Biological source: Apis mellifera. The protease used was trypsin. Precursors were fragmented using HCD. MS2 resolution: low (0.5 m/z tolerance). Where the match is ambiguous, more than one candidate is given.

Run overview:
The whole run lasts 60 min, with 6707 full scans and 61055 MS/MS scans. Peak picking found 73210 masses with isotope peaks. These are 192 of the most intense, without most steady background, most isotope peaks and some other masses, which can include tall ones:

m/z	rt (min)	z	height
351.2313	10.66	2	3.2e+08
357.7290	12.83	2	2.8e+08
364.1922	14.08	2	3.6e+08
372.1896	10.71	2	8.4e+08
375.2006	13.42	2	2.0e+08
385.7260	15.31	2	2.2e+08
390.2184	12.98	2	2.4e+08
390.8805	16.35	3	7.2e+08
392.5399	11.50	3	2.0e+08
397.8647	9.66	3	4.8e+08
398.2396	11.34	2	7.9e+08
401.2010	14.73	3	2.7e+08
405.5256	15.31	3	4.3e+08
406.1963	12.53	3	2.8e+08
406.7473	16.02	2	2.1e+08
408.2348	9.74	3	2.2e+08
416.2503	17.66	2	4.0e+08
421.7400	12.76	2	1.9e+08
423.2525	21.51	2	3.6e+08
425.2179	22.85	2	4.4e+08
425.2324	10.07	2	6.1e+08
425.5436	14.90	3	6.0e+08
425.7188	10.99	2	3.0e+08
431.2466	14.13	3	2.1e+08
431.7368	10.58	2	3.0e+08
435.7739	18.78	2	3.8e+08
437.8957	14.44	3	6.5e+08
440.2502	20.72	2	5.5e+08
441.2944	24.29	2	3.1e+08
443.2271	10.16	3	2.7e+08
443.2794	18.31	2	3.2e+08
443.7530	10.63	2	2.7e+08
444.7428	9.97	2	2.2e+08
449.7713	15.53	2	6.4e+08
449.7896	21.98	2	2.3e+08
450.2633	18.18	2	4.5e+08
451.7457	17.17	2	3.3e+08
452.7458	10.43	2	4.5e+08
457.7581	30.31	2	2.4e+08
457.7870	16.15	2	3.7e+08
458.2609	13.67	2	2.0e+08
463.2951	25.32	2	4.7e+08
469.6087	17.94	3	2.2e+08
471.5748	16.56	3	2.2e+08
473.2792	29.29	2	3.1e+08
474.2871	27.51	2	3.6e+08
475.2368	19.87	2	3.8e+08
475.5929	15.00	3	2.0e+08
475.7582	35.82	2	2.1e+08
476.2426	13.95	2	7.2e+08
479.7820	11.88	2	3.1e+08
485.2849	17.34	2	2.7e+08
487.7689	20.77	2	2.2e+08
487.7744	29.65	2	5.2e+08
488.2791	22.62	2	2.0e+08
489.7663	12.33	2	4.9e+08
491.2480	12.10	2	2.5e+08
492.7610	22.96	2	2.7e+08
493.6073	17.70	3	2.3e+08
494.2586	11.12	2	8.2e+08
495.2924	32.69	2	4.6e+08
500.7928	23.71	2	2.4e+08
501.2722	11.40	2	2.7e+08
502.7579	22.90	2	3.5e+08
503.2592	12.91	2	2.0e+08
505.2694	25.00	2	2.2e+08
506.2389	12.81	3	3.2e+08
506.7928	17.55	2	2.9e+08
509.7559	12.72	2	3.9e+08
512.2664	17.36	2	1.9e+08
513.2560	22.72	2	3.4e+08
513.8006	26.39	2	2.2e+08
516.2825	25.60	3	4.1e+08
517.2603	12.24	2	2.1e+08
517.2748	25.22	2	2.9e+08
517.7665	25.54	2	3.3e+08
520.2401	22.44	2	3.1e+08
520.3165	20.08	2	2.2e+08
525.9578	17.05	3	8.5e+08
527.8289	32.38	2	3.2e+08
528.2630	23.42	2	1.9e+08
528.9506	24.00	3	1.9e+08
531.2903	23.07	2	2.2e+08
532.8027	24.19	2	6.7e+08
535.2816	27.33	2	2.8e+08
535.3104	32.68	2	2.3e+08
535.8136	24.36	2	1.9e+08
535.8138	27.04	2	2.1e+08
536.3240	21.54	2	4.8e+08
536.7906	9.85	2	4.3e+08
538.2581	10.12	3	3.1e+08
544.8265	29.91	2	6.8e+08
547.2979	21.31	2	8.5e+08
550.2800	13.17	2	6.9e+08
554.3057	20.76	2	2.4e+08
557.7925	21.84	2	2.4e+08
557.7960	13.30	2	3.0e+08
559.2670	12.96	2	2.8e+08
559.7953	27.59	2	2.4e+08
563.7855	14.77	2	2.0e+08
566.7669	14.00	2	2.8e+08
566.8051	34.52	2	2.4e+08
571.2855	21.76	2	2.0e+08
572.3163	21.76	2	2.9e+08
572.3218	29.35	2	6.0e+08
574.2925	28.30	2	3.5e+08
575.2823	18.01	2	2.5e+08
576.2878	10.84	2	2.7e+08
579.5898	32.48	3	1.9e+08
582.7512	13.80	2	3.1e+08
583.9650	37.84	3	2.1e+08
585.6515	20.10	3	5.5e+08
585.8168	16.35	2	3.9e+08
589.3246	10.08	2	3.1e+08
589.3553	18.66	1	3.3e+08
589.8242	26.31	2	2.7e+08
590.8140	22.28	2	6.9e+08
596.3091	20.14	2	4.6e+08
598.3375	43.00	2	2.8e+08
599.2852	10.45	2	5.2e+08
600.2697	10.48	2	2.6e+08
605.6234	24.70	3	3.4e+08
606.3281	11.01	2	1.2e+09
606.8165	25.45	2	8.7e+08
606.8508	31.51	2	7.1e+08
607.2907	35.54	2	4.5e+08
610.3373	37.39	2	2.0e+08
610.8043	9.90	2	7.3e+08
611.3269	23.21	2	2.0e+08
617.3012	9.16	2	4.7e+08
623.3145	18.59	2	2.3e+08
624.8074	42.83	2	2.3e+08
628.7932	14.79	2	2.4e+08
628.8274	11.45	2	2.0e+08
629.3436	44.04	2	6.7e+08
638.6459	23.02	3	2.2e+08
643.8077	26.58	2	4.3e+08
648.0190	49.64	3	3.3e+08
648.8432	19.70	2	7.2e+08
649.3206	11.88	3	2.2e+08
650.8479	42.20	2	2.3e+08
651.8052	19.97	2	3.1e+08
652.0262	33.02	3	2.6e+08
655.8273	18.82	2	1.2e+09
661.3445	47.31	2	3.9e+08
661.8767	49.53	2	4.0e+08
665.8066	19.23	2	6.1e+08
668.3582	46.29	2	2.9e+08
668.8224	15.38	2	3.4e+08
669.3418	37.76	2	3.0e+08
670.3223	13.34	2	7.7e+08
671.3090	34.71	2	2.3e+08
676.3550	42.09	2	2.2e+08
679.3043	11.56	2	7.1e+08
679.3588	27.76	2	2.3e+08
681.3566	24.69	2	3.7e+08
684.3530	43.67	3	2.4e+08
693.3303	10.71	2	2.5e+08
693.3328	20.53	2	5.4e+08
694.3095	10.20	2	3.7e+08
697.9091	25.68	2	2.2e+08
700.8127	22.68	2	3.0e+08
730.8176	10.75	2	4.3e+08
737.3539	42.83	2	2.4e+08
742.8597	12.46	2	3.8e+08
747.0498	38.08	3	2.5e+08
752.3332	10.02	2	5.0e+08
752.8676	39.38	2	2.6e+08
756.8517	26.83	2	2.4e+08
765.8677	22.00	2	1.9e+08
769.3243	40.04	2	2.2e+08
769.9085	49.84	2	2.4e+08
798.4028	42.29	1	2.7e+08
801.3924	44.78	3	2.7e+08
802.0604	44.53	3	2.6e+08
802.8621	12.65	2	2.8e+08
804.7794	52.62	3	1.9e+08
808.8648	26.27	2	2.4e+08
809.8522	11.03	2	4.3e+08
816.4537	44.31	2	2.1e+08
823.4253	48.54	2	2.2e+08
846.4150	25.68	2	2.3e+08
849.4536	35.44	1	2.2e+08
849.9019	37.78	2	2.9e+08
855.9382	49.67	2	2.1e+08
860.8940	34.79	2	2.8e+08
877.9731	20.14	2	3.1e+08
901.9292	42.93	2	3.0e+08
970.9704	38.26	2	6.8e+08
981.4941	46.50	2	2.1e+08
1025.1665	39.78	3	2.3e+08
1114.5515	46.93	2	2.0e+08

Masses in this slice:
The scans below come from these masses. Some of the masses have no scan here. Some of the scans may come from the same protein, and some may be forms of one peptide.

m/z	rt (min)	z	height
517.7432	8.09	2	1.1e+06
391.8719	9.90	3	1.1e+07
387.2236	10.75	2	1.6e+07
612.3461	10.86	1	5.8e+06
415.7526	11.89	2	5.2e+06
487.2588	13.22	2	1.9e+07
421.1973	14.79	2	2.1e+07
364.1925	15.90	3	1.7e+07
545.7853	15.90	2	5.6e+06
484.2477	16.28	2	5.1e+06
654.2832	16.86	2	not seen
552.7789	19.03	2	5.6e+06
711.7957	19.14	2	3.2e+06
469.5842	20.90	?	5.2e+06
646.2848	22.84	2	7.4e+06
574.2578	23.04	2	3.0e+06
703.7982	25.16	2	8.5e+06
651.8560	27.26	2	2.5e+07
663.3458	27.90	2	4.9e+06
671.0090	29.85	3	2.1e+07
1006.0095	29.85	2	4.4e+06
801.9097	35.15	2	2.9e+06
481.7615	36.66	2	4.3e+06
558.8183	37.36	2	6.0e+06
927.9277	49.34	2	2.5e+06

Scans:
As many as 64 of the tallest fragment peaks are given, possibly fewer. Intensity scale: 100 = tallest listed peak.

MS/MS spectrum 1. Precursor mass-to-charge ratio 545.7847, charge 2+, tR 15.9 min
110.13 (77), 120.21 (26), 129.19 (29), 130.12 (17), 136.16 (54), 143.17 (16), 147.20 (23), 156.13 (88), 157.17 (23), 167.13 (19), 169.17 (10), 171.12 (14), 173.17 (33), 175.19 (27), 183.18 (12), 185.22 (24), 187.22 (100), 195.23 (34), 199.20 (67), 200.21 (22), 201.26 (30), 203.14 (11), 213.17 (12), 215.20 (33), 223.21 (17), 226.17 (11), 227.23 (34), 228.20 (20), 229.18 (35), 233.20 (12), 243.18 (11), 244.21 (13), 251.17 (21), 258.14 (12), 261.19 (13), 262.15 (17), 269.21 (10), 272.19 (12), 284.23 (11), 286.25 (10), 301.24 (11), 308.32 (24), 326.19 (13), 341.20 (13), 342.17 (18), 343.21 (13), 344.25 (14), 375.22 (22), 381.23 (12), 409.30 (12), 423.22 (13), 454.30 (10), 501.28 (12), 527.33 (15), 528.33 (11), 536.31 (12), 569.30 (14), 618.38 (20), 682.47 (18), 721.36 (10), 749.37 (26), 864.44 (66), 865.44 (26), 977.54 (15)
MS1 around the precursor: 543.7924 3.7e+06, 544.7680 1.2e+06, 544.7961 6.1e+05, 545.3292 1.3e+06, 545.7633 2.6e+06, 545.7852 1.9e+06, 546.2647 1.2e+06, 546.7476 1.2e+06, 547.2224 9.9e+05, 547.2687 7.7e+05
First choice: TIGHLDINAH (prob. 99%)
Protein: glutamate dehydrogenase [NAD(P)(+)] (409253, A0A7M7R551)
What each peak is: y1 (156.13); y2 (227.23); y3 (341.20); y4 (454.30); y5 (569.30); y6 (682.47); b2 (215.20); b3 (272.19); b4 (409.30); b8 (864.44); a2 (187.22); a3 (244.21); a4 (381.23); H immonium (110.13); b8 isotope (865.44)

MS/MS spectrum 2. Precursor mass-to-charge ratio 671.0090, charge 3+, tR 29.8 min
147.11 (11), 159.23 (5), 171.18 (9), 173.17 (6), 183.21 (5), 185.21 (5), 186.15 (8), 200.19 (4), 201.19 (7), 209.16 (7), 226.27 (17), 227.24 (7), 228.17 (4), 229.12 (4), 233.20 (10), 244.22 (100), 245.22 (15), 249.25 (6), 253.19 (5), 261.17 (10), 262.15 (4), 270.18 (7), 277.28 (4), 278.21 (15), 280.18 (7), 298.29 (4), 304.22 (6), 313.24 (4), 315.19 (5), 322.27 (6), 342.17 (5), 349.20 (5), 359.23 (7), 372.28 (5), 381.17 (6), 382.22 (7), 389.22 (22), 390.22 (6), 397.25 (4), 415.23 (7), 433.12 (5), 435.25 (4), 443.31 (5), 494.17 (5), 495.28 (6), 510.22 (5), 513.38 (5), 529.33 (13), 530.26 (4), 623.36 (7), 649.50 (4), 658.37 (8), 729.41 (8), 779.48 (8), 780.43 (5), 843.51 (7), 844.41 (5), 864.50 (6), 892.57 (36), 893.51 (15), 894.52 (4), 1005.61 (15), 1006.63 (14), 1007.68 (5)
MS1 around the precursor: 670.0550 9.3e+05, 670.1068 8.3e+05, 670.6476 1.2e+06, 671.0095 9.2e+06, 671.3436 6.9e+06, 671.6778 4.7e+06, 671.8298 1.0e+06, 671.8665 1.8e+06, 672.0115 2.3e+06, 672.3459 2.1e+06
First choice: IGVIEHDGAIYNAEGIDPK (prob. 99%)
Protein: glutamate dehydrogenase [NAD(P)(+)] (409253, A0A7M7R551)
What each peak is: y1 (147.11); y2 (244.22); y3 (359.23); y5 (529.33); y6 (658.37); y7 (729.41); y8 (843.51); b2 (171.18); b3 (270.18); b6 (649.50); b9 (892.57); b10 (1005.61); y2-H2O (226.27); y3-NH3 (342.17); y5 isotope (530.26); y8 isotope (844.41); b9 isotope (893.51)

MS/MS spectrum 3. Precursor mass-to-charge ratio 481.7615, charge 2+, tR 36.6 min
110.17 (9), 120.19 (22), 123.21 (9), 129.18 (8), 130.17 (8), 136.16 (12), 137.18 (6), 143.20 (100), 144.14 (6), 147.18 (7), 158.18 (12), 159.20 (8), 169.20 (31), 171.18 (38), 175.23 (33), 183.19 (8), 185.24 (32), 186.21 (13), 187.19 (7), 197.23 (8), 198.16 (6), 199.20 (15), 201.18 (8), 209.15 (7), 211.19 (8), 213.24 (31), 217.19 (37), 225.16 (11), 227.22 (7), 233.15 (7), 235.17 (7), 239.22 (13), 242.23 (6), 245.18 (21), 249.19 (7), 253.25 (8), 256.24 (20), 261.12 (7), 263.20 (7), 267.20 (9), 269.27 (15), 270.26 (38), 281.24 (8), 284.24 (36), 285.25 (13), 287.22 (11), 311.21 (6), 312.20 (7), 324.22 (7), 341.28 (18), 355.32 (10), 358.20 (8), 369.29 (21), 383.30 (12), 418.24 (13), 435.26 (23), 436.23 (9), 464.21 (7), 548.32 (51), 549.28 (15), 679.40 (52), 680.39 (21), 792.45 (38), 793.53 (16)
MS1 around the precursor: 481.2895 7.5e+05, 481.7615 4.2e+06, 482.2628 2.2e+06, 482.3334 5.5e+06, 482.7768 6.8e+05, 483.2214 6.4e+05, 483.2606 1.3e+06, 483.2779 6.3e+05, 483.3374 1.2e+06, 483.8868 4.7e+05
First choice: GILMLMER (prob. 99%)
Protein: glutamate dehydrogenase [NAD(P)(+)] (409253, A0A7M7R551)
What each peak is: y1 (175.23); y3 (435.26); y4 (548.32); y5 (679.40); y6 (792.45); b2 (171.18); b3 (284.24); y1-NH3 (158.18); y2-NH3 (287.22); y3-NH3 (418.24); a2 (143.20); a3 (256.24); y3 isotope (436.23); y4 isotope (549.28); y5 isotope (680.39); y6 isotope (793.53)

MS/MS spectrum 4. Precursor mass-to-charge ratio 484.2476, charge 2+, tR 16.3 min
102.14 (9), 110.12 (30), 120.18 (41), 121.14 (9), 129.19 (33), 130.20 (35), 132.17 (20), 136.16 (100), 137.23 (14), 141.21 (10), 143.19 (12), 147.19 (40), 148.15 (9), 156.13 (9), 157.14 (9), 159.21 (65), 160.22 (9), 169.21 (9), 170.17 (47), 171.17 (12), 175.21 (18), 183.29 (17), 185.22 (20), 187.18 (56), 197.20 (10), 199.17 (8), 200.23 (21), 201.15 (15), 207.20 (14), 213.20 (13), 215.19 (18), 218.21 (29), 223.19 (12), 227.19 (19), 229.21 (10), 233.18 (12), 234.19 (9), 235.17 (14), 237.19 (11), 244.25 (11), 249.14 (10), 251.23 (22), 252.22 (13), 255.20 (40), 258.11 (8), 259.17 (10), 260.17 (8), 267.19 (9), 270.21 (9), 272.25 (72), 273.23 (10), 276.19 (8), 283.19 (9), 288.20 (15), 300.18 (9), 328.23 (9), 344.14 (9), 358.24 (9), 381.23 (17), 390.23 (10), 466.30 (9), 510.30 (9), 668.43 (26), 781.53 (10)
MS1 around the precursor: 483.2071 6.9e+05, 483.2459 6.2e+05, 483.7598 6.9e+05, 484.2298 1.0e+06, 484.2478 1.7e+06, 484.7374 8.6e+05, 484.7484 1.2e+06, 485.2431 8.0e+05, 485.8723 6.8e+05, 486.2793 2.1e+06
First choice: WIADTYAK (prob. 99%)
Protein: glutamate dehydrogenase [NAD(P)(+)] (409253, A0A7M7R551)
What each peak is: y1 (147.19); y2 (218.21); y3 (381.23); y6 (668.43); y7 (781.53); b2 (300.18); y1-H2O (129.19); y2-H2O (200.23); a2 (272.25); Y immonium (136.16)

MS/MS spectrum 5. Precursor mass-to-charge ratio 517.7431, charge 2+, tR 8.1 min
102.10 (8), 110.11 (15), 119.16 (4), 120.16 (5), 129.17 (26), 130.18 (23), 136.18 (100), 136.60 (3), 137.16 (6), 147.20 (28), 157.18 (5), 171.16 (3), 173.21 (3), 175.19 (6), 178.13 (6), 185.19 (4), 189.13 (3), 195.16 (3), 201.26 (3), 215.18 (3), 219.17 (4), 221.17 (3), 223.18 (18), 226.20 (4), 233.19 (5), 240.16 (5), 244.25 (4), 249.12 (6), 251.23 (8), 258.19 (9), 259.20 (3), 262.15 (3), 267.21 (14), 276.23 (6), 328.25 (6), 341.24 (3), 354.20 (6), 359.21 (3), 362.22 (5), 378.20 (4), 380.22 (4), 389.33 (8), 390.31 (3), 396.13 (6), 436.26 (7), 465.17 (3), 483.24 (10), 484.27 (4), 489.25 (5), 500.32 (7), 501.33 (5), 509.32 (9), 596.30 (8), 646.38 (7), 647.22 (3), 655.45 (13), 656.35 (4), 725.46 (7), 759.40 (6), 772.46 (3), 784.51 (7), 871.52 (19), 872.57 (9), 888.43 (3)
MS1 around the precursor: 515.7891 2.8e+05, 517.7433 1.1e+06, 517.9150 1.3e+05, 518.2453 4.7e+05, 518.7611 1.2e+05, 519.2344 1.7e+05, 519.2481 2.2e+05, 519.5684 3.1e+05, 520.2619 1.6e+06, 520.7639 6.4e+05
First choice: YSEHELEK (prob. 99%)
Protein: glutamate dehydrogenase [NAD(P)(+)] (409253, A0A7M7R551)
What each peak is: y1 (147.20); y2 (276.23); y3 (389.33); y5 (655.45); y6 (784.51); y7 (871.52); b2 (251.23); b3 (380.22); b5 (646.38); b6 (759.40); b7 (888.43); y1-H2O (129.17); y2-H2O (258.19); b2-H2O (233.19); b3-H2O (362.22); a2 (223.18); H immonium (110.11); y3 isotope (390.31); b5 isotope (647.22); y5 isotope (656.35); y7 isotope (872.57)

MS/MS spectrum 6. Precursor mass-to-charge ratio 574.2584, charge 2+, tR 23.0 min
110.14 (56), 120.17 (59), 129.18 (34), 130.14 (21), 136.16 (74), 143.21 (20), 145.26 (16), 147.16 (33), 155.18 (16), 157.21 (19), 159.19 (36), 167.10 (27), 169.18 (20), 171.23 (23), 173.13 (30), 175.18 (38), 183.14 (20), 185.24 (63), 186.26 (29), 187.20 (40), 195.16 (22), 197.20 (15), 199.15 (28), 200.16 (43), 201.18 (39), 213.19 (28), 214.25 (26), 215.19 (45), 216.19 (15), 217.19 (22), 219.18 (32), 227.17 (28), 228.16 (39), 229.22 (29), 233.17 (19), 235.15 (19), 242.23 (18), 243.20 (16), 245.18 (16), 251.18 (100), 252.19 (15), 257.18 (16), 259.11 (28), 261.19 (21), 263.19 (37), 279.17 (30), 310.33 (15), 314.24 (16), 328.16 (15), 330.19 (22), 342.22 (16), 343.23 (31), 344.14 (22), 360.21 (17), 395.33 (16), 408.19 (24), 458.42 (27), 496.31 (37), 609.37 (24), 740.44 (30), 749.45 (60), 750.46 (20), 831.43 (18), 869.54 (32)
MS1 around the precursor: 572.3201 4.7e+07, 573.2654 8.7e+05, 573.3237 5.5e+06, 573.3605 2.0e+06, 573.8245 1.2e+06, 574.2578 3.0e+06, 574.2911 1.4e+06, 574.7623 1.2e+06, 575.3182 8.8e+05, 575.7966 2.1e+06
First choice: DYEMITGYR (prob. 99%)
Protein: glutamate dehydrogenase [NAD(P)(+)] (409253, A0A7M7R551)
What each peak is: y1 (175.18); y3 (395.33); y4 (496.31); y5 (609.37); y6 (740.44); y7 (869.54); b2 (279.17); b3 (408.19); y1-H2O (157.21); b2-H2O (261.19); a2 (251.18); Y immonium (136.16)

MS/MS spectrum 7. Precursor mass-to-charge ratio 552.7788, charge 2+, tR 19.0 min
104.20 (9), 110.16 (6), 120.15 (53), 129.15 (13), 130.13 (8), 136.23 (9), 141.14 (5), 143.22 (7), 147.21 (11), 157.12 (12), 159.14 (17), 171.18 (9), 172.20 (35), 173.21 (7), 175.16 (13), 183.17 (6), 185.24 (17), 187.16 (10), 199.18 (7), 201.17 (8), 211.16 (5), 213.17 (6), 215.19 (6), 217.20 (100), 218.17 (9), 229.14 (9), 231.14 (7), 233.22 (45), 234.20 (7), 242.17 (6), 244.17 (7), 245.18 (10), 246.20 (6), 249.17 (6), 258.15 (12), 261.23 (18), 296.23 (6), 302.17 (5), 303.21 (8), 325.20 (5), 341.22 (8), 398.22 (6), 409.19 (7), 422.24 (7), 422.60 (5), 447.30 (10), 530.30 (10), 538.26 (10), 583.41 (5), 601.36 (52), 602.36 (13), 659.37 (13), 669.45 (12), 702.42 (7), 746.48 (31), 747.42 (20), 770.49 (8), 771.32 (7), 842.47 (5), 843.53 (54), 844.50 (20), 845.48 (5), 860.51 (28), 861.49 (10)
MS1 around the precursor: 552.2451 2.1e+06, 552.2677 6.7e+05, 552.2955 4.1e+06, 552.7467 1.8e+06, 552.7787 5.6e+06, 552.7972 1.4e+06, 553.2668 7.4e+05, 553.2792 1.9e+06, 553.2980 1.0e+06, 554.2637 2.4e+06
First choice: MIGTTPGWGGK (prob. 99%)
Protein: glutamate dehydrogenase [NAD(P)(+)] (409253, A0A7M7R551)
What each peak is: y1 (147.21); y3 (261.23); y4 (447.30); y6 (601.36); y7 (702.42); y9 (860.51); b2 (245.18); b3 (302.17); b8 (844.50); y1-H2O (129.15); y2-NH3 (187.16); y3-NH3 (244.17); y9-H2O (842.47); a2 (217.20); W immonium (159.14); y6 isotope (602.36); b8 isotope (845.48); y9 isotope (861.49)

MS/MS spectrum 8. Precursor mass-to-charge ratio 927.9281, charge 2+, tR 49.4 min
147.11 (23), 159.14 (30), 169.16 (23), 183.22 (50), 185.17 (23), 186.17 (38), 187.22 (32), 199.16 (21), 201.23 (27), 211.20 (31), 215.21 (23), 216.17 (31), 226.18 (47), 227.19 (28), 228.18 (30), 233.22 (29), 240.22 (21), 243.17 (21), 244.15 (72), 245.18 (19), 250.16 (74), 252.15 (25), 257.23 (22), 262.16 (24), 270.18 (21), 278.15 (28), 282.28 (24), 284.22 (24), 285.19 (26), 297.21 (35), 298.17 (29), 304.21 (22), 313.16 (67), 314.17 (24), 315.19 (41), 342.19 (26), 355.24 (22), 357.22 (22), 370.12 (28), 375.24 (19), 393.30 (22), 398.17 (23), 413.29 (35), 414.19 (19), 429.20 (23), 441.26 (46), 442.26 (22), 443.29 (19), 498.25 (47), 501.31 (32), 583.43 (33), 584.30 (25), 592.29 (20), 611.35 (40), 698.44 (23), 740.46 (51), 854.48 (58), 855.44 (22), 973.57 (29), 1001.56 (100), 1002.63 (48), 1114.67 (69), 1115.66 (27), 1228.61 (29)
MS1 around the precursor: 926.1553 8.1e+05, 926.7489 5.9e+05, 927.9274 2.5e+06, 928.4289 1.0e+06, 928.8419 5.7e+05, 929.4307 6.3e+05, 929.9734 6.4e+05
First choice: GVFHGLENFINEANYM (prob. 99%)
Protein: glutamate dehydrogenase [NAD(P)(+)] (409253, A0A7M7R551)
What each peak is: y2 (313.16); y4 (498.25); b3 (304.21); b4 (441.26); b6 (611.35); b7 (740.46); b9^2 (501.31); b10 (1114.67); b11 (1228.61); a4 (413.29); a6 (583.43); a9 (973.57); y7 or b8 (854.48); y8 or b9 (1001.56)

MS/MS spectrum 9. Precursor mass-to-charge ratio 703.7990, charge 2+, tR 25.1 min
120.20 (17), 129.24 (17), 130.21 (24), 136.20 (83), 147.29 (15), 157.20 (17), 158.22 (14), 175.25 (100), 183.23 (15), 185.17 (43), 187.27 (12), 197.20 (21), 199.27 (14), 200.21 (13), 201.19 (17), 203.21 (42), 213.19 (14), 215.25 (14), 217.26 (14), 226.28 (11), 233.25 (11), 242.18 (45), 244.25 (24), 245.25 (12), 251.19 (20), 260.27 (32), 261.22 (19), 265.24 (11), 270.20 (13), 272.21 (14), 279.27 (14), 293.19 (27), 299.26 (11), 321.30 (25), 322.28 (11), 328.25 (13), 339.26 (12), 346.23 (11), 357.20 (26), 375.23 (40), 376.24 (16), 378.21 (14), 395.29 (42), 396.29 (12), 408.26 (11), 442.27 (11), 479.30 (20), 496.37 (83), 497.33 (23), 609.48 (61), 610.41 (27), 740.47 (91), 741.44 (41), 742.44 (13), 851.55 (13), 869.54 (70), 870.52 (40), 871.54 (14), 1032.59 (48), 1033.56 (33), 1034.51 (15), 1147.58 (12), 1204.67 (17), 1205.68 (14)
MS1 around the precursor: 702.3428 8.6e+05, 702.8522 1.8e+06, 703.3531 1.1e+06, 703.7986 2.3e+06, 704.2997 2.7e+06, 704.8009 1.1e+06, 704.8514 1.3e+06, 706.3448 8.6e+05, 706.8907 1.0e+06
Compared with scan 6, this peptide measures about 259.08 Da heavier. The peaks in common include that scan's y1, y3, y4, y5, y6 and y7.
First choice: DSGDYEMITGYR (prob. 99%)
Protein: glutamate dehydrogenase [NAD(P)(+)] (409253, A0A7M7R551)
What each peak is: y1 (175.25); y3 (395.29); y4 (496.37); y5 (609.48); y6 (740.47); y7 (869.54); y8 (1032.59); y9 (1147.58); y10 (1204.67); b2 (203.21); b3 (260.27); b4 (375.23); y1-H2O (157.20); y2-NH3 (321.30); y4-NH3 (479.30); y7-H2O (851.55); b2-H2O (185.17); b3-H2O (242.18); b4-H2O (357.20); Y immonium (136.20); y3 isotope (396.29); y4 isotope (497.33); y5 isotope (610.41); y6 isotope (741.44); y7 isotope (870.52); y8 isotope (1033.56); y10 isotope (1205.68)

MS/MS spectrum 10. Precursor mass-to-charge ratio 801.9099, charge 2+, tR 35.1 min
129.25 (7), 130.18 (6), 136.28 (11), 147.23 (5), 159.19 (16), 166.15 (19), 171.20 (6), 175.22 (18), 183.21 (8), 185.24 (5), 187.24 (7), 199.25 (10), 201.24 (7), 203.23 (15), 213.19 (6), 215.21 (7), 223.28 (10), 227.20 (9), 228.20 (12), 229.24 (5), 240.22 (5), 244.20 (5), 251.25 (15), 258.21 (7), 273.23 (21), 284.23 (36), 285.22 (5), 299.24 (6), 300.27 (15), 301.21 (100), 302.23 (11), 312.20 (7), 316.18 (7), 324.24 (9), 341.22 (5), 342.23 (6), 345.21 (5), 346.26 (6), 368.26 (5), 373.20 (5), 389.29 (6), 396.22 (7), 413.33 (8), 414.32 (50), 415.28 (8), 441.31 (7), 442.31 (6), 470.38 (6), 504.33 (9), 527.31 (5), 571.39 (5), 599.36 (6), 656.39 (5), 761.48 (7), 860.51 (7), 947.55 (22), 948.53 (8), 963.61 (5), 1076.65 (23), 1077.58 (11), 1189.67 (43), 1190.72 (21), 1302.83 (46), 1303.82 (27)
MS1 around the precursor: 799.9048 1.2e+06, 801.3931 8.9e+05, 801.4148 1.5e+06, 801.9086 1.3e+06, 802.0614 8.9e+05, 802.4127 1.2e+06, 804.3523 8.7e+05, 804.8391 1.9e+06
First choice: YHLLESVQESLER (prob. 99%)
Protein: glutamate dehydrogenase [NAD(P)(+)] (409253, A0A7M7R551)
What each peak is: y1 (175.22); y4 (504.33); y6 (761.48); y7 (860.51); y8 (947.55); y9 (1076.65); y10 (1189.67); y11 (1302.83); b2 (301.21); b3 (414.32); b4 (527.31); b5 (656.39); b3-H2O (396.22); a2 (273.23); b3 isotope (415.28); y8 isotope (948.53); y9 isotope (1077.58); y10 isotope (1190.72); y11 isotope (1303.82)

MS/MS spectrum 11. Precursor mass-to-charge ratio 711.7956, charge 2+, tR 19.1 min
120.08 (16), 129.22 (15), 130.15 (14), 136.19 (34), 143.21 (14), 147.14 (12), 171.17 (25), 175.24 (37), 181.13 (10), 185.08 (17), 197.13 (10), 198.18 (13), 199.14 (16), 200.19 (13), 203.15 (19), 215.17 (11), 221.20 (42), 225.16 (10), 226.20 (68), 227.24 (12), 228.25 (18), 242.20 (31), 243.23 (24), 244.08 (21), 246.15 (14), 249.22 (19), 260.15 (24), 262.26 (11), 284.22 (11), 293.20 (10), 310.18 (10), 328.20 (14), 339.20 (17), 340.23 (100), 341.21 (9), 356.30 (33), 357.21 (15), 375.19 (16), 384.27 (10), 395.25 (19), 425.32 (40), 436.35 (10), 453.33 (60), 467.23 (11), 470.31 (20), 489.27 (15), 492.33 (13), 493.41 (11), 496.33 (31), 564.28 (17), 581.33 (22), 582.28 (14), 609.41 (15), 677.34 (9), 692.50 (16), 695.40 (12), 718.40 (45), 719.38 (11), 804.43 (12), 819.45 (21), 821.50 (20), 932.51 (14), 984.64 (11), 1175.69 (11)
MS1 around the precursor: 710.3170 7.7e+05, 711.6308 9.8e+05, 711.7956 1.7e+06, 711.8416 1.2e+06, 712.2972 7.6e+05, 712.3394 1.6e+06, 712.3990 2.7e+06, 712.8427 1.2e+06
Compared with scan 9, the neutral mass is about 15.99 Da heavier. Shared peaks include scan 9's b2, b3, b4, y1, y3, y4 and y5.
First choice: DSGDYEM[Oxidation]ITGYR (prob. 99%)
Protein: glutamate dehydrogenase [NAD(P)(+)] (409253, A0A7M7R551)
What each peak is: y1 (175.24); y3 (395.25); y4 (496.33); y5 (609.41); b2 (203.15); b3 (260.15); b4 (375.19); b2-H2O (185.08); b3-H2O (242.20); Y immonium (136.19)

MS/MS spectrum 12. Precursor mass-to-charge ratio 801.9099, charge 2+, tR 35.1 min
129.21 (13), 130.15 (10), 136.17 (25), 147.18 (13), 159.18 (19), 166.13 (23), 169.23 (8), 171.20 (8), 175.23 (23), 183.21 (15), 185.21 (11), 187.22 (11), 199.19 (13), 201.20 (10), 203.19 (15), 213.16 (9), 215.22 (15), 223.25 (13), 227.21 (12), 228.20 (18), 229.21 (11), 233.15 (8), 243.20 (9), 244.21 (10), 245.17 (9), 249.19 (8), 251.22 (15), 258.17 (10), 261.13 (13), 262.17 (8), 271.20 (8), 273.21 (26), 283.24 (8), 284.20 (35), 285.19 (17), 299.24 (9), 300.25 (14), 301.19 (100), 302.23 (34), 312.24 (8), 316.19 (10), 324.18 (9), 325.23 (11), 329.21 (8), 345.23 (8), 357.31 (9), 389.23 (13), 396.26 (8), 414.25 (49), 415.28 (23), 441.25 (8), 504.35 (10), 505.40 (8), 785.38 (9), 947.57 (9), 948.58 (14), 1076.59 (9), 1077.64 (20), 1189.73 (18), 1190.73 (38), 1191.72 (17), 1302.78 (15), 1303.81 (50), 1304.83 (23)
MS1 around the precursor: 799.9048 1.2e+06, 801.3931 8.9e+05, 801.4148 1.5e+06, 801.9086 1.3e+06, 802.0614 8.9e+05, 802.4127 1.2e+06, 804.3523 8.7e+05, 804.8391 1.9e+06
The same precursor as scan 10 and at about the same time. Recurring here: that scan's b2, b3, y1, y4, y8, y9, y10 and y11.
First choice: YHLLESVQESLER (prob. 99%)
Protein: glutamate dehydrogenase [NAD(P)(+)] (409253, A0A7M7R551)
What each peak is: y1 (175.23); y4 (504.35); y8 (947.57); y9 (1076.59); y10 (1189.73); y11 (1302.78); b2 (301.19); b3 (414.25); b2-H2O (283.24); b3-H2O (396.26); a2 (273.21)

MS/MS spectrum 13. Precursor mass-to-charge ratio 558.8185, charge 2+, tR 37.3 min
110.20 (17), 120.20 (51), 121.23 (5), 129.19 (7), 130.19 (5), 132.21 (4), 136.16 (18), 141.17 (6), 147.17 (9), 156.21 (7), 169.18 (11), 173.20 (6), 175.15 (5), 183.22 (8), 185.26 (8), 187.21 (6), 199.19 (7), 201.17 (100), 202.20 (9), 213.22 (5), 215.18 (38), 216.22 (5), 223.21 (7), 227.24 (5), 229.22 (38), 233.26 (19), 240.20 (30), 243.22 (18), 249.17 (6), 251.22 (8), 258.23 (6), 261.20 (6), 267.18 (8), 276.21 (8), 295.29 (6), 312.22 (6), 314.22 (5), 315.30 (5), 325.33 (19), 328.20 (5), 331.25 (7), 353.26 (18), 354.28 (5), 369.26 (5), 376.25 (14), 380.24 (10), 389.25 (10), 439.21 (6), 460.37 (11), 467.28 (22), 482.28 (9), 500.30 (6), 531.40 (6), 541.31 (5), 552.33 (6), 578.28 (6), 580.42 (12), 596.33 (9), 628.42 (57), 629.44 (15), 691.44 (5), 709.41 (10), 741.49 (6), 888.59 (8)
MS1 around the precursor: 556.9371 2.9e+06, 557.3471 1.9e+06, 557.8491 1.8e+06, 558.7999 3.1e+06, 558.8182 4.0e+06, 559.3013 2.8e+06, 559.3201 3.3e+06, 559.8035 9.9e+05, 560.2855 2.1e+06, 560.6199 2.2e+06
First choice: DIFIPAAIEK (prob. 99%)
Protein: glutamate dehydrogenase [NAD(P)(+)] (409253, A0A7M7R551)
What each peak is: y1 (147.17); y2 (276.21); y3 (389.25); y4 (460.37); y5 (531.40); y6 (628.42); y7 (741.49); y8 (888.59); b2 (229.22); b3 (376.25); y1-H2O (129.19); y2-H2O (258.23); a2 (201.17); F immonium (120.20); y6 isotope (629.44)

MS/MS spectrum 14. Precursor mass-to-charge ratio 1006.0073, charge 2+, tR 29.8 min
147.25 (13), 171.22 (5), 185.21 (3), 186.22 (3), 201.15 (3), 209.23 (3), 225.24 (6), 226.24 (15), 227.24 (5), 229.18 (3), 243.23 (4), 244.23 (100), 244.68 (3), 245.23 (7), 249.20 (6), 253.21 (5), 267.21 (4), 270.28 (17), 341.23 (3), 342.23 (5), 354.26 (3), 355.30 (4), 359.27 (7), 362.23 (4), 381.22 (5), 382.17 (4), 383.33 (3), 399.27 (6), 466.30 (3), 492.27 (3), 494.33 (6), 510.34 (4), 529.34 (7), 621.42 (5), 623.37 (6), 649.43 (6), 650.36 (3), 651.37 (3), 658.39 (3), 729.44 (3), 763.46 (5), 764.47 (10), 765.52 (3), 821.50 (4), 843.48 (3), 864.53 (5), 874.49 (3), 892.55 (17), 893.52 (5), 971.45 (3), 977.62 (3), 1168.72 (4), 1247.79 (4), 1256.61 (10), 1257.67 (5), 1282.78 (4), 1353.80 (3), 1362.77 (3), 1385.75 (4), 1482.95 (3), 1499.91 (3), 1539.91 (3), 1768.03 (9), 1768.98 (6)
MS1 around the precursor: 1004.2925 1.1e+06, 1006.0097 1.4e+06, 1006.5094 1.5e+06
The same neutral mass as scan 2, in a different charge state and at about the same time. Recurring here: scan 2's b9, y1, y2, y3, y5, y6, y7 and y8.
First choice: IGVIEHDGAIYNAEGIDPK (prob. 99%)
Protein: glutamate dehydrogenase [NAD(P)(+)] (409253, A0A7M7R551)
What each peak is: y1 (147.25); y2 (244.23); y3 (359.27); y5 (529.34); y6 (658.39); y7 (729.44); y8 (843.48); y12 (1247.79); y13 (1362.77); y14 (1499.91); b2 (171.22); b3 (270.28); b4 (383.33); b6 (649.43); b7 (764.47); b8 (821.50); b9 (892.55); b11 (1168.72); b12 (1282.78); b13 (1353.80); b15 (1539.91); b17 (1768.03); y2-H2O (226.24); y3-H2O (341.23); y3-NH3 (342.23); b3-NH3 (253.21); b5-H2O (494.33); b9-H2O (874.49); a4 (355.30); a6 (621.42); a9 (864.53); a10 (977.62); b6 isotope (650.36); b7 isotope (765.52); b9 isotope (893.52); b17 isotope (1768.98)

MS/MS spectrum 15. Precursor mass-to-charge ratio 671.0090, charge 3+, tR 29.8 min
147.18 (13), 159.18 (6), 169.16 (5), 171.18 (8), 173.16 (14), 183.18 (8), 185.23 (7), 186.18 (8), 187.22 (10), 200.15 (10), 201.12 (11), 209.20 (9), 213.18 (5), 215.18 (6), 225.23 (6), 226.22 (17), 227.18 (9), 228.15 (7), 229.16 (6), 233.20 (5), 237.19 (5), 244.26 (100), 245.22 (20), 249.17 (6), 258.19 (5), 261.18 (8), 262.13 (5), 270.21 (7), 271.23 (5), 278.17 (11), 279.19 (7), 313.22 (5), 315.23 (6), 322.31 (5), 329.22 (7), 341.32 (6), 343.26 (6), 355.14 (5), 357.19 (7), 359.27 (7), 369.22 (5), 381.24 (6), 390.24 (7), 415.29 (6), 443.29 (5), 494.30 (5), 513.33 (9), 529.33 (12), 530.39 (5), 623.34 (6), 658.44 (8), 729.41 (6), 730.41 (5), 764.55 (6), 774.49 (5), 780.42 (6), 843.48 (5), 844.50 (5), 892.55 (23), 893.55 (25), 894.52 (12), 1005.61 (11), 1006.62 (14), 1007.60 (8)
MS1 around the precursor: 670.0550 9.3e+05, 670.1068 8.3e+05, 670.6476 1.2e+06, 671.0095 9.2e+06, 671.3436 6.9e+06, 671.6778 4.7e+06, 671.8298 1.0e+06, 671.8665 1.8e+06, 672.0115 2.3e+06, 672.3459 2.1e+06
The same precursor as scan 2 and at about the same time. Recurring here: that scan's b10, y1, y2, y3, y5, y6, y7 and y8.
First choice: IGVIEHDGAIYNAEGIDPK (prob. 99%)
Protein: glutamate dehydrogenase [NAD(P)(+)] (409253, A0A7M7R551)
What each peak is: y1 (147.18); y2 (244.26); y3 (359.27); y5 (529.33); y6 (658.44); y7 (729.41); y8 (843.48); y9 (1006.62); b2 (171.18); b3 (270.21); b7 (764.55); b9 (892.55); b10 (1005.61); y2-H2O (226.22); y3-H2O (341.32); y5 isotope (530.39); y9 isotope (1007.60)

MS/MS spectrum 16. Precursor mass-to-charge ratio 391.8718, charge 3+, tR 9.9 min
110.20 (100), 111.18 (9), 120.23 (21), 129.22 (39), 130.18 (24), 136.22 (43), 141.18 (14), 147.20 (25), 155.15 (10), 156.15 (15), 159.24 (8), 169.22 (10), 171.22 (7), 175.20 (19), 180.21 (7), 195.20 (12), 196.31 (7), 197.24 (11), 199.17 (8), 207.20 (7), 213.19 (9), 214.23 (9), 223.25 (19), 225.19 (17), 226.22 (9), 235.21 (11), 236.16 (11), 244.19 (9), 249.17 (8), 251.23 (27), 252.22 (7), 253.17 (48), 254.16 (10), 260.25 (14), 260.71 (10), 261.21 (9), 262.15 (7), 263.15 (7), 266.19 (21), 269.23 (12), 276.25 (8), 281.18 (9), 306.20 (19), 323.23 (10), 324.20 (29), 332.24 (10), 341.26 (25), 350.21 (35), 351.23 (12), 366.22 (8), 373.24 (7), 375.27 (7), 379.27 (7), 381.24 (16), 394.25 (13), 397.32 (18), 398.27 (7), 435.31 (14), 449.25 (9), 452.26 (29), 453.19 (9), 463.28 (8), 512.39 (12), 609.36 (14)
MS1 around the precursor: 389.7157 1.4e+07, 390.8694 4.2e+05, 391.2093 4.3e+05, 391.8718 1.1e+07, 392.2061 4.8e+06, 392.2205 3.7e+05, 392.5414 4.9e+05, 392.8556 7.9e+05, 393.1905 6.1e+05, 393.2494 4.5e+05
First choice: ADHQIPDHLK (prob. 99%)
Protein: glutamate dehydrogenase [NAD(P)(+)] (409253, A0A7M7R551)
What each peak is: y1 (147.20); y2 (260.25); y3 (397.32); y3^2 (199.17); y4 (512.39); y5 (609.36); b3 (324.20); b4 (452.26); y1-H2O (129.22); y3-H2O (379.27); b3-H2O (306.20); H immonium (110.20); y3 isotope (398.27); b4 isotope (453.19)

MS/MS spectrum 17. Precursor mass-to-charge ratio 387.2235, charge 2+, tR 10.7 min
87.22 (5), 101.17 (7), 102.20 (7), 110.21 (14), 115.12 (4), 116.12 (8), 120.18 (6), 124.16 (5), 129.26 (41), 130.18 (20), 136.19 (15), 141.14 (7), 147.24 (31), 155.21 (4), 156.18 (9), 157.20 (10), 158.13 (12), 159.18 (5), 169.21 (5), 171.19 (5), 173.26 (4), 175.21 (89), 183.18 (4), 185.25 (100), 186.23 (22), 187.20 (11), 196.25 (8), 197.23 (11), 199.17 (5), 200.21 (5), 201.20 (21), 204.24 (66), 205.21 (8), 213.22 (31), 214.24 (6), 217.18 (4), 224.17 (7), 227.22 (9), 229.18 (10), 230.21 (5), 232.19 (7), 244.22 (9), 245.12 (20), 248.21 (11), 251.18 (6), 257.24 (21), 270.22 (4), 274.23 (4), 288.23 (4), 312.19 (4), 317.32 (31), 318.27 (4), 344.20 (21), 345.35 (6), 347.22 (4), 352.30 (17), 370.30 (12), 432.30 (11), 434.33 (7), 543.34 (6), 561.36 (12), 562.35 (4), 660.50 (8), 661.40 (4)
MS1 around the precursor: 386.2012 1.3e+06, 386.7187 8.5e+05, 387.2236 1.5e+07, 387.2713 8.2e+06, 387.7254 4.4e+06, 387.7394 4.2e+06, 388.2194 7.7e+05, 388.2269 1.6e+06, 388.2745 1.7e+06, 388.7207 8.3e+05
First choice: LVEDIGK (prob. 99%)
Protein: glutamate dehydrogenase [NAD(P)(+)] (409253, A0A7M7R551)
What each peak is: y1 (147.24); y2 (204.24); y3 (317.32); y4 (432.30); y5 (561.36); y6 (660.50); b2 (213.22); y1-H2O (129.26); y5-H2O (543.34); a2 (185.25); y5 isotope (562.35); y6 isotope (661.40)

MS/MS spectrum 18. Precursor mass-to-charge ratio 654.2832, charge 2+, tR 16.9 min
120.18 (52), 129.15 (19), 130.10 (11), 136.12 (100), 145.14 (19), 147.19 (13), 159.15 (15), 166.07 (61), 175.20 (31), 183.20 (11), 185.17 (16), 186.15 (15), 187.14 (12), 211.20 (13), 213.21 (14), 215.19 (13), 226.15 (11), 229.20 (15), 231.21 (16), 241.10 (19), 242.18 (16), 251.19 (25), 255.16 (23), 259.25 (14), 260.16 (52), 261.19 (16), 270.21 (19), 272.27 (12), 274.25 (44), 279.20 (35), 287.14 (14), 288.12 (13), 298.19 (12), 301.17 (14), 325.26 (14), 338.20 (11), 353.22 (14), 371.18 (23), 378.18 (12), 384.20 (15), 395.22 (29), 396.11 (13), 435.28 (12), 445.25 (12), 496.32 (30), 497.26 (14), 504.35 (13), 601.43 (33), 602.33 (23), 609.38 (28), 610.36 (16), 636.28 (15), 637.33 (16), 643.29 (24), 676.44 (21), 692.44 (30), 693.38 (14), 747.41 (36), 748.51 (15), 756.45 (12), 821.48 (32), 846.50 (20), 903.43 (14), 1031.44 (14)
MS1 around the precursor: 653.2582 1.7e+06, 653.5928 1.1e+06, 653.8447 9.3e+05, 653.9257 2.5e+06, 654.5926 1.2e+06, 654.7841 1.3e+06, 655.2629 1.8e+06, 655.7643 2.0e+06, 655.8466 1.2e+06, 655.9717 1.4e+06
Relative to scan 11, this peptide measures about 115.02 Da lighter. Shared peaks include scan 11's y1, y3, y4 and y5. Moved by the same mass: that scan's b3 to 145.14 (b2 here), b4 to 260.16 (b3 here).
First choice: SGDYEM[Oxidation]ITGYR (prob. 99%)
Protein: glutamate dehydrogenase [NAD(P)(+)] (409253, A0A7M7R551)
What each peak is: y1 (175.20); y2 (338.20); y3 (395.22); y4 (496.32); y5 (609.38); y6 (756.45); b2 (145.14); b3 (260.16); Y immonium (136.12)

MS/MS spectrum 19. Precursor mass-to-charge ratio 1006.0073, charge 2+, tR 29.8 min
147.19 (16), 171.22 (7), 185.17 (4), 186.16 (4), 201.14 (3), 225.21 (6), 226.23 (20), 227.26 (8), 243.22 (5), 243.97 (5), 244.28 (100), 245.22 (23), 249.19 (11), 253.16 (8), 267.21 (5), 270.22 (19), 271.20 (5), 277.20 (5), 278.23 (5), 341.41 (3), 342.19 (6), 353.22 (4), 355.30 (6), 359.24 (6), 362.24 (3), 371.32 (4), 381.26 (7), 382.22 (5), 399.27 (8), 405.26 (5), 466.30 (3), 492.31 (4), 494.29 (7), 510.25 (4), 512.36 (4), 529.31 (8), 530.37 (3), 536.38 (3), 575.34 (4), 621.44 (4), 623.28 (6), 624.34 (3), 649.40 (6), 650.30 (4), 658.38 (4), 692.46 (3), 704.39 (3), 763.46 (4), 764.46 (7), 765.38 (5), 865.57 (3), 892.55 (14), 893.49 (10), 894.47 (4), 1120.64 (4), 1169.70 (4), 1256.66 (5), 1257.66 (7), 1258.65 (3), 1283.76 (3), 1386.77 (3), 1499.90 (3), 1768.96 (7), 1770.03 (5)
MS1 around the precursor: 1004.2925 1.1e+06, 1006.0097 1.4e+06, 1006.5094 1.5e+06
The same precursor as scan 14 and at about the same time. The peaks in common include scan 14's b7, b9, y1, y2, y3, y5, y6 and y14.
First choice: IGVIEHDGAIYNAEGIDPK (prob. 99%)
Protein: glutamate dehydrogenase [NAD(P)(+)] (409253, A0A7M7R551)
What each peak is: y1 (147.19); y2 (244.28); y3 (359.24); y5 (529.31); y6 (658.38); y14 (1499.90); b2 (171.22); b3 (270.22); b6 (649.40); b7 (764.46); b9 (892.55); y2-H2O (226.23); y3-NH3 (342.19); b3-NH3 (253.16); a4 (355.30); a6 (621.44); y5 isotope (530.37); b7 isotope (765.38); b9 isotope (893.49)

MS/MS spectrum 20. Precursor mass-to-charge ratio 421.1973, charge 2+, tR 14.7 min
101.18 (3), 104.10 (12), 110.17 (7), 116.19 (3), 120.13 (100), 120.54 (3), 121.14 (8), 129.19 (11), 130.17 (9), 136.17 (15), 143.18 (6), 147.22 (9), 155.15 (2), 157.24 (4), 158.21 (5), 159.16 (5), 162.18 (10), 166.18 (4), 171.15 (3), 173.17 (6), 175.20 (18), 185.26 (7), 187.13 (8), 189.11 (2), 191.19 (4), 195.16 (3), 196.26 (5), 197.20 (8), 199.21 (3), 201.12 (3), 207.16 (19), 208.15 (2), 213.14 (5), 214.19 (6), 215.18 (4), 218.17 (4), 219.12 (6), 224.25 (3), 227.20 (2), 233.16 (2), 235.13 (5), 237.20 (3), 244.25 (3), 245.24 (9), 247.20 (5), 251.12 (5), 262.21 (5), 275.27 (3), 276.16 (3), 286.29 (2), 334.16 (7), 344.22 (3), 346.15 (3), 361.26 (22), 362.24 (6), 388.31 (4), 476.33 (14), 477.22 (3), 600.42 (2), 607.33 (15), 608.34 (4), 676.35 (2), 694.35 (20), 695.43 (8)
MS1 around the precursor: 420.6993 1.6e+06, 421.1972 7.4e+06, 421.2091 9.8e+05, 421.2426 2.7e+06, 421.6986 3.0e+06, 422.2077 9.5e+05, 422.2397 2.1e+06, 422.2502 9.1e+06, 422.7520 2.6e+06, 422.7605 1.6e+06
First choice: FSMDVSR (prob. 99%)
Protein: glutamate dehydrogenase [NAD(P)(+)] (409253, A0A7M7R551)
What each peak is: y1 (175.20); y2 (262.21); y3 (361.26); y4 (476.33); y5 (607.33); y6 (694.35); b2 (235.13); y2-NH3 (245.24); y3-NH3 (344.22); y6-H2O (676.35); a2 (207.16); M immonium (104.10); y3 isotope (362.24); y4 isotope (477.22); y5 isotope (608.34); y6 isotope (695.43)

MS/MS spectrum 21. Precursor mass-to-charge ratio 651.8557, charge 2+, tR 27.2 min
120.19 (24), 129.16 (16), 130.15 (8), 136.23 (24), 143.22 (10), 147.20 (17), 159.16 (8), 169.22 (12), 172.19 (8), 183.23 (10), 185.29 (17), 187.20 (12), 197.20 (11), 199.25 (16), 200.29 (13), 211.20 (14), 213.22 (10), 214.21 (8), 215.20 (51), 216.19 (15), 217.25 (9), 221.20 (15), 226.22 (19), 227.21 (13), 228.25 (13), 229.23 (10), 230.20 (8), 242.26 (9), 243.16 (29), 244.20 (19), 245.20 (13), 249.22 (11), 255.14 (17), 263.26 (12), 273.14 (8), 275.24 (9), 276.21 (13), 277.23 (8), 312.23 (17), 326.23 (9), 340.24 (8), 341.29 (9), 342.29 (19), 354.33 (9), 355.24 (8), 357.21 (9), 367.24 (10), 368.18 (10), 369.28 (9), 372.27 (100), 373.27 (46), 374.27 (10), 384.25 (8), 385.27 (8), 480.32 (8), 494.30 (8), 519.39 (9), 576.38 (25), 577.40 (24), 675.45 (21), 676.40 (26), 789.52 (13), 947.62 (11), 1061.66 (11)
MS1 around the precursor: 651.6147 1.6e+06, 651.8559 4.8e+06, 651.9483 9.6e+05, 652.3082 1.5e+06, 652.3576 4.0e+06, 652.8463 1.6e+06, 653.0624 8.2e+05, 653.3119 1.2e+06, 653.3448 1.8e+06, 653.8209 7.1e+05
First choice: IENGTIVGFPGAK (prob. 99%)
Protein: glutamate dehydrogenase [NAD(P)(+)] (409253, A0A7M7R551)
What each peak is: y1 (147.20); y3 (275.24); y4 (372.27); y5 (519.39); y6 (576.38); y7 (675.45); b2 (243.16); b3 (357.21); y1-H2O (129.16); y4-H2O (354.33); b3-NH3 (340.24); a2 (215.20); F immonium (120.19)

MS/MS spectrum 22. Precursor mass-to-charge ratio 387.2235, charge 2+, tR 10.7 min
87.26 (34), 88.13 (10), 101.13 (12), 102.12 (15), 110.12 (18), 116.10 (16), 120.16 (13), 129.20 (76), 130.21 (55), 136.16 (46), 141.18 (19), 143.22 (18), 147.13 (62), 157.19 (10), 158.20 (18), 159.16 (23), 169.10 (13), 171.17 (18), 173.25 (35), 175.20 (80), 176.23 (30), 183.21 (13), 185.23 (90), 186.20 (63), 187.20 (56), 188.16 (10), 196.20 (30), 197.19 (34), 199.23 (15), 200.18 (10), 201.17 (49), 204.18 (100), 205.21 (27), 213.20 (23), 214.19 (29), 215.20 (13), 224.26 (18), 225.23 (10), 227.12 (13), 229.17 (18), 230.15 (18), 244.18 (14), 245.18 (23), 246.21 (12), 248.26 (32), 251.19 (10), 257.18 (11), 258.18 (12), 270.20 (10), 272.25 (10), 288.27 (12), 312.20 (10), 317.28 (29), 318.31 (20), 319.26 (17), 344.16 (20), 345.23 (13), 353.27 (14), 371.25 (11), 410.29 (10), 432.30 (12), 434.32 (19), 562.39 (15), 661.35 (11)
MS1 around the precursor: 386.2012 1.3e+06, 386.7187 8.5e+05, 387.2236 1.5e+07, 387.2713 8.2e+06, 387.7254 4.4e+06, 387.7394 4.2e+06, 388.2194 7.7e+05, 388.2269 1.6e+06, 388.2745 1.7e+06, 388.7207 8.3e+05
Same precursor as scan 17 and at about the same time. Recurring here: that scan's b2, y1, y2, y3 and y4.
First choice: LVEDIGK (prob. 98%)
Protein: glutamate dehydrogenase [NAD(P)(+)] (409253, A0A7M7R551)
What each peak is: y1 (147.13); y2 (204.18); y3 (317.28); y4 (432.30); b2 (213.20); y1-H2O (129.20); a2 (185.23)

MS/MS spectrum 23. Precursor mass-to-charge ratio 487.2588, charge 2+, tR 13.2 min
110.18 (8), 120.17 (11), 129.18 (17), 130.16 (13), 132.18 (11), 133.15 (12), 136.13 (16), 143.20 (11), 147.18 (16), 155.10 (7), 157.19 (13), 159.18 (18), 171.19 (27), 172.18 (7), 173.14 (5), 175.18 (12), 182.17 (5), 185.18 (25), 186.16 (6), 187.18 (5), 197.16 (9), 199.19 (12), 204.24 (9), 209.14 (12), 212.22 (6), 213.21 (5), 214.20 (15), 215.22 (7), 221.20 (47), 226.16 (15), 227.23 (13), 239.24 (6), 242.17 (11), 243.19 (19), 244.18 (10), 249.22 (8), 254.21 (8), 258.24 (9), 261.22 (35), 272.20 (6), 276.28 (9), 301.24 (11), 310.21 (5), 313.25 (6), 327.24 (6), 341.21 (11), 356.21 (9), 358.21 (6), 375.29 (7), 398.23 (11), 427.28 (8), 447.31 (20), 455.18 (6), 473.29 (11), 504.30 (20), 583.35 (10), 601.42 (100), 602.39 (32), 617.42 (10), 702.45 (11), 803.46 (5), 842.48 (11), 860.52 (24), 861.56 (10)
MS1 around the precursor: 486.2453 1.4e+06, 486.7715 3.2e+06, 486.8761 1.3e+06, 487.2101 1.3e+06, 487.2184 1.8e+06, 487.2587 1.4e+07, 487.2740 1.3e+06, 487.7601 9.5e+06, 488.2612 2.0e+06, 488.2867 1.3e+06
Relative to scan 7, the neutral mass is about 131.04 Da lighter. Shared peaks include that scan's y1, y3, y4, y6, y7 and y9. Moved by the same mass: scan 7's b3 to 171.19 (b2 here).
First choice: IGTTPGWGGK (prob. 99%)
Protein: glutamate dehydrogenase [NAD(P)(+)] (409253, A0A7M7R551)
What each peak is: y1 (147.18); y2 (204.24); y3 (261.22); y4 (447.31); y5 (504.30); y6 (601.42); y6^2 (301.24); y7 (702.45); y8 (803.46); y9 (860.52); b2 (171.19); b3 (272.20); y1-H2O (129.18); y3-H2O (243.19); y9-H2O (842.48); b3-H2O (254.21); a2 (143.20); W immonium (159.18); y6 isotope (602.39); y9 isotope (861.56)

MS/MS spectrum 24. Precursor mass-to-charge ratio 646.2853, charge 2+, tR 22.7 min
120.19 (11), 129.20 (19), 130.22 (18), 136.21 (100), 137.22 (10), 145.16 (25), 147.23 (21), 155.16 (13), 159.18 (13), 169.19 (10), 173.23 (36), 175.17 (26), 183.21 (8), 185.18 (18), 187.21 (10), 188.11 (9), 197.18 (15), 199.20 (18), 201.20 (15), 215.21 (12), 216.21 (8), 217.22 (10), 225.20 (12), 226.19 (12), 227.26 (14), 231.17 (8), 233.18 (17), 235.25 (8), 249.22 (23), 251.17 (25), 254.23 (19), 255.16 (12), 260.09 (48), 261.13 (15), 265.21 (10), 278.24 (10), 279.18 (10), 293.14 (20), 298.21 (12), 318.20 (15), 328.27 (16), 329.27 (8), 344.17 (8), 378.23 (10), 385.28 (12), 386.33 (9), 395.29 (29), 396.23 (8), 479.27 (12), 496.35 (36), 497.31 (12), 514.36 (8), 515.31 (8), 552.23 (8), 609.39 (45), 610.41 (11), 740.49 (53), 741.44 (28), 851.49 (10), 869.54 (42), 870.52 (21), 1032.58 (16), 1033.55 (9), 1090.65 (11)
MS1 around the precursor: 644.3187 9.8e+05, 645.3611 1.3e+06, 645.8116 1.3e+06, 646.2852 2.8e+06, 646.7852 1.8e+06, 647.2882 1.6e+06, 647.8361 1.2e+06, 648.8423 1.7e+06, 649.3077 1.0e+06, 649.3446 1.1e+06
Relative to scan 18, the neutral mass is about 16.00 Da lighter. Shared peaks include scan 18's b2, b3, y1, y3, y4 and y5. Moved by the same mass: that scan's y6 to 740.49.
First choice: SGDYEMITGYR (prob. 99%)
Protein: glutamate dehydrogenase [NAD(P)(+)] (409253, A0A7M7R551)
What each peak is: y1 (175.17); y3 (395.29); y4 (496.35); y5 (609.39); y6 (740.49); y7 (869.54); y8 (1032.58); b2 (145.16); b3 (260.09); b5 (552.23); y3-NH3 (378.23); y4-NH3 (479.27); y7-H2O (851.49); Y immonium (136.21); y3 isotope (396.23); y4 isotope (497.31); y5 isotope (610.41); y6 isotope (741.44); y7 isotope (870.52); y8 isotope (1033.55)

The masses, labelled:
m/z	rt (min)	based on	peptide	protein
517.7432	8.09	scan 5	YSEHELEK	glutamate dehydrogenase [NAD(P)(+)] (A0A7M7R551)
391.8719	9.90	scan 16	ADHQIPDHLK	glutamate dehydrogenase [NAD(P)(+)] (A0A7M7R551)
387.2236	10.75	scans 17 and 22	LVEDIGK	glutamate dehydrogenase [NAD(P)(+)] (A0A7M7R551)
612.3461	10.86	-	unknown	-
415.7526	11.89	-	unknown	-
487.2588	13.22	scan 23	IGTTPGWGGK	glutamate dehydrogenase [NAD(P)(+)] (A0A7M7R551)
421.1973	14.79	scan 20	FSMDVSR	glutamate dehydrogenase [NAD(P)(+)] (A0A7M7R551)
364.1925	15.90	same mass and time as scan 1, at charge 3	TIGHLDINAH	glutamate dehydrogenase [NAD(P)(+)] (A0A7M7R551)
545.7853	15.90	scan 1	TIGHLDINAH	glutamate dehydrogenase [NAD(P)(+)] (A0A7M7R551)
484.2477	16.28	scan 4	WIADTYAK	glutamate dehydrogenase [NAD(P)(+)] (A0A7M7R551)
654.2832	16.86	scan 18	SGDYEM[Oxidation]ITGYR	glutamate dehydrogenase [NAD(P)(+)] (A0A7M7R551)
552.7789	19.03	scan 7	MIGTTPGWGGK	glutamate dehydrogenase [NAD(P)(+)] (A0A7M7R551)
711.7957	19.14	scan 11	DSGDYEM[Oxidation]ITGYR	glutamate dehydrogenase [NAD(P)(+)] (A0A7M7R551)
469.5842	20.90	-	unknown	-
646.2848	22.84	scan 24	SGDYEMITGYR	glutamate dehydrogenase [NAD(P)(+)] (A0A7M7R551)
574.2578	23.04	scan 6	DYEMITGYR	glutamate dehydrogenase [NAD(P)(+)] (A0A7M7R551)
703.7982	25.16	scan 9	DSGDYEMITGYR	glutamate dehydrogenase [NAD(P)(+)] (A0A7M7R551)
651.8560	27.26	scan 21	IENGTIVGFPGAK	glutamate dehydrogenase [NAD(P)(+)] (A0A7M7R551)
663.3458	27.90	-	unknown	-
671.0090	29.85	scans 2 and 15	IGVIEHDGAIYNAEGIDPK	glutamate dehydrogenase [NAD(P)(+)] (A0A7M7R551)
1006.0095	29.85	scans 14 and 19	IGVIEHDGAIYNAEGIDPK	glutamate dehydrogenase [NAD(P)(+)] (A0A7M7R551)
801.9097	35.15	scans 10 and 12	YHLLESVQESLER	glutamate dehydrogenase [NAD(P)(+)] (A0A7M7R551)
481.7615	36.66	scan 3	GILMLMER	glutamate dehydrogenase [NAD(P)(+)] (A0A7M7R551)
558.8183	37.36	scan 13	DIFIPAAIEK	glutamate dehydrogenase [NAD(P)(+)] (A0A7M7R551)
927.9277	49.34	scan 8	GVFHGLENFINEANYM	glutamate dehydrogenase [NAD(P)(+)] (A0A7M7R551)

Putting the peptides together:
- Scans 1, 2, 3, 4, 5, 6, 7, 8, 9, 10, 11, 12, 13, 14, 15, 16, 17, 18, 19, 20, 21, 22, 23 and 24: 17 peptides of glutamate dehydrogenase [NAD(P)(+)] (409253, A0A7M7R551). These scans cover residues 40-49, 78-84, 99-106, 120-131, 147-153, 188-195, 230-247, 270-285, 287-297, 323-341, 348-360, 373-382 and 460-472 of its 553 residues.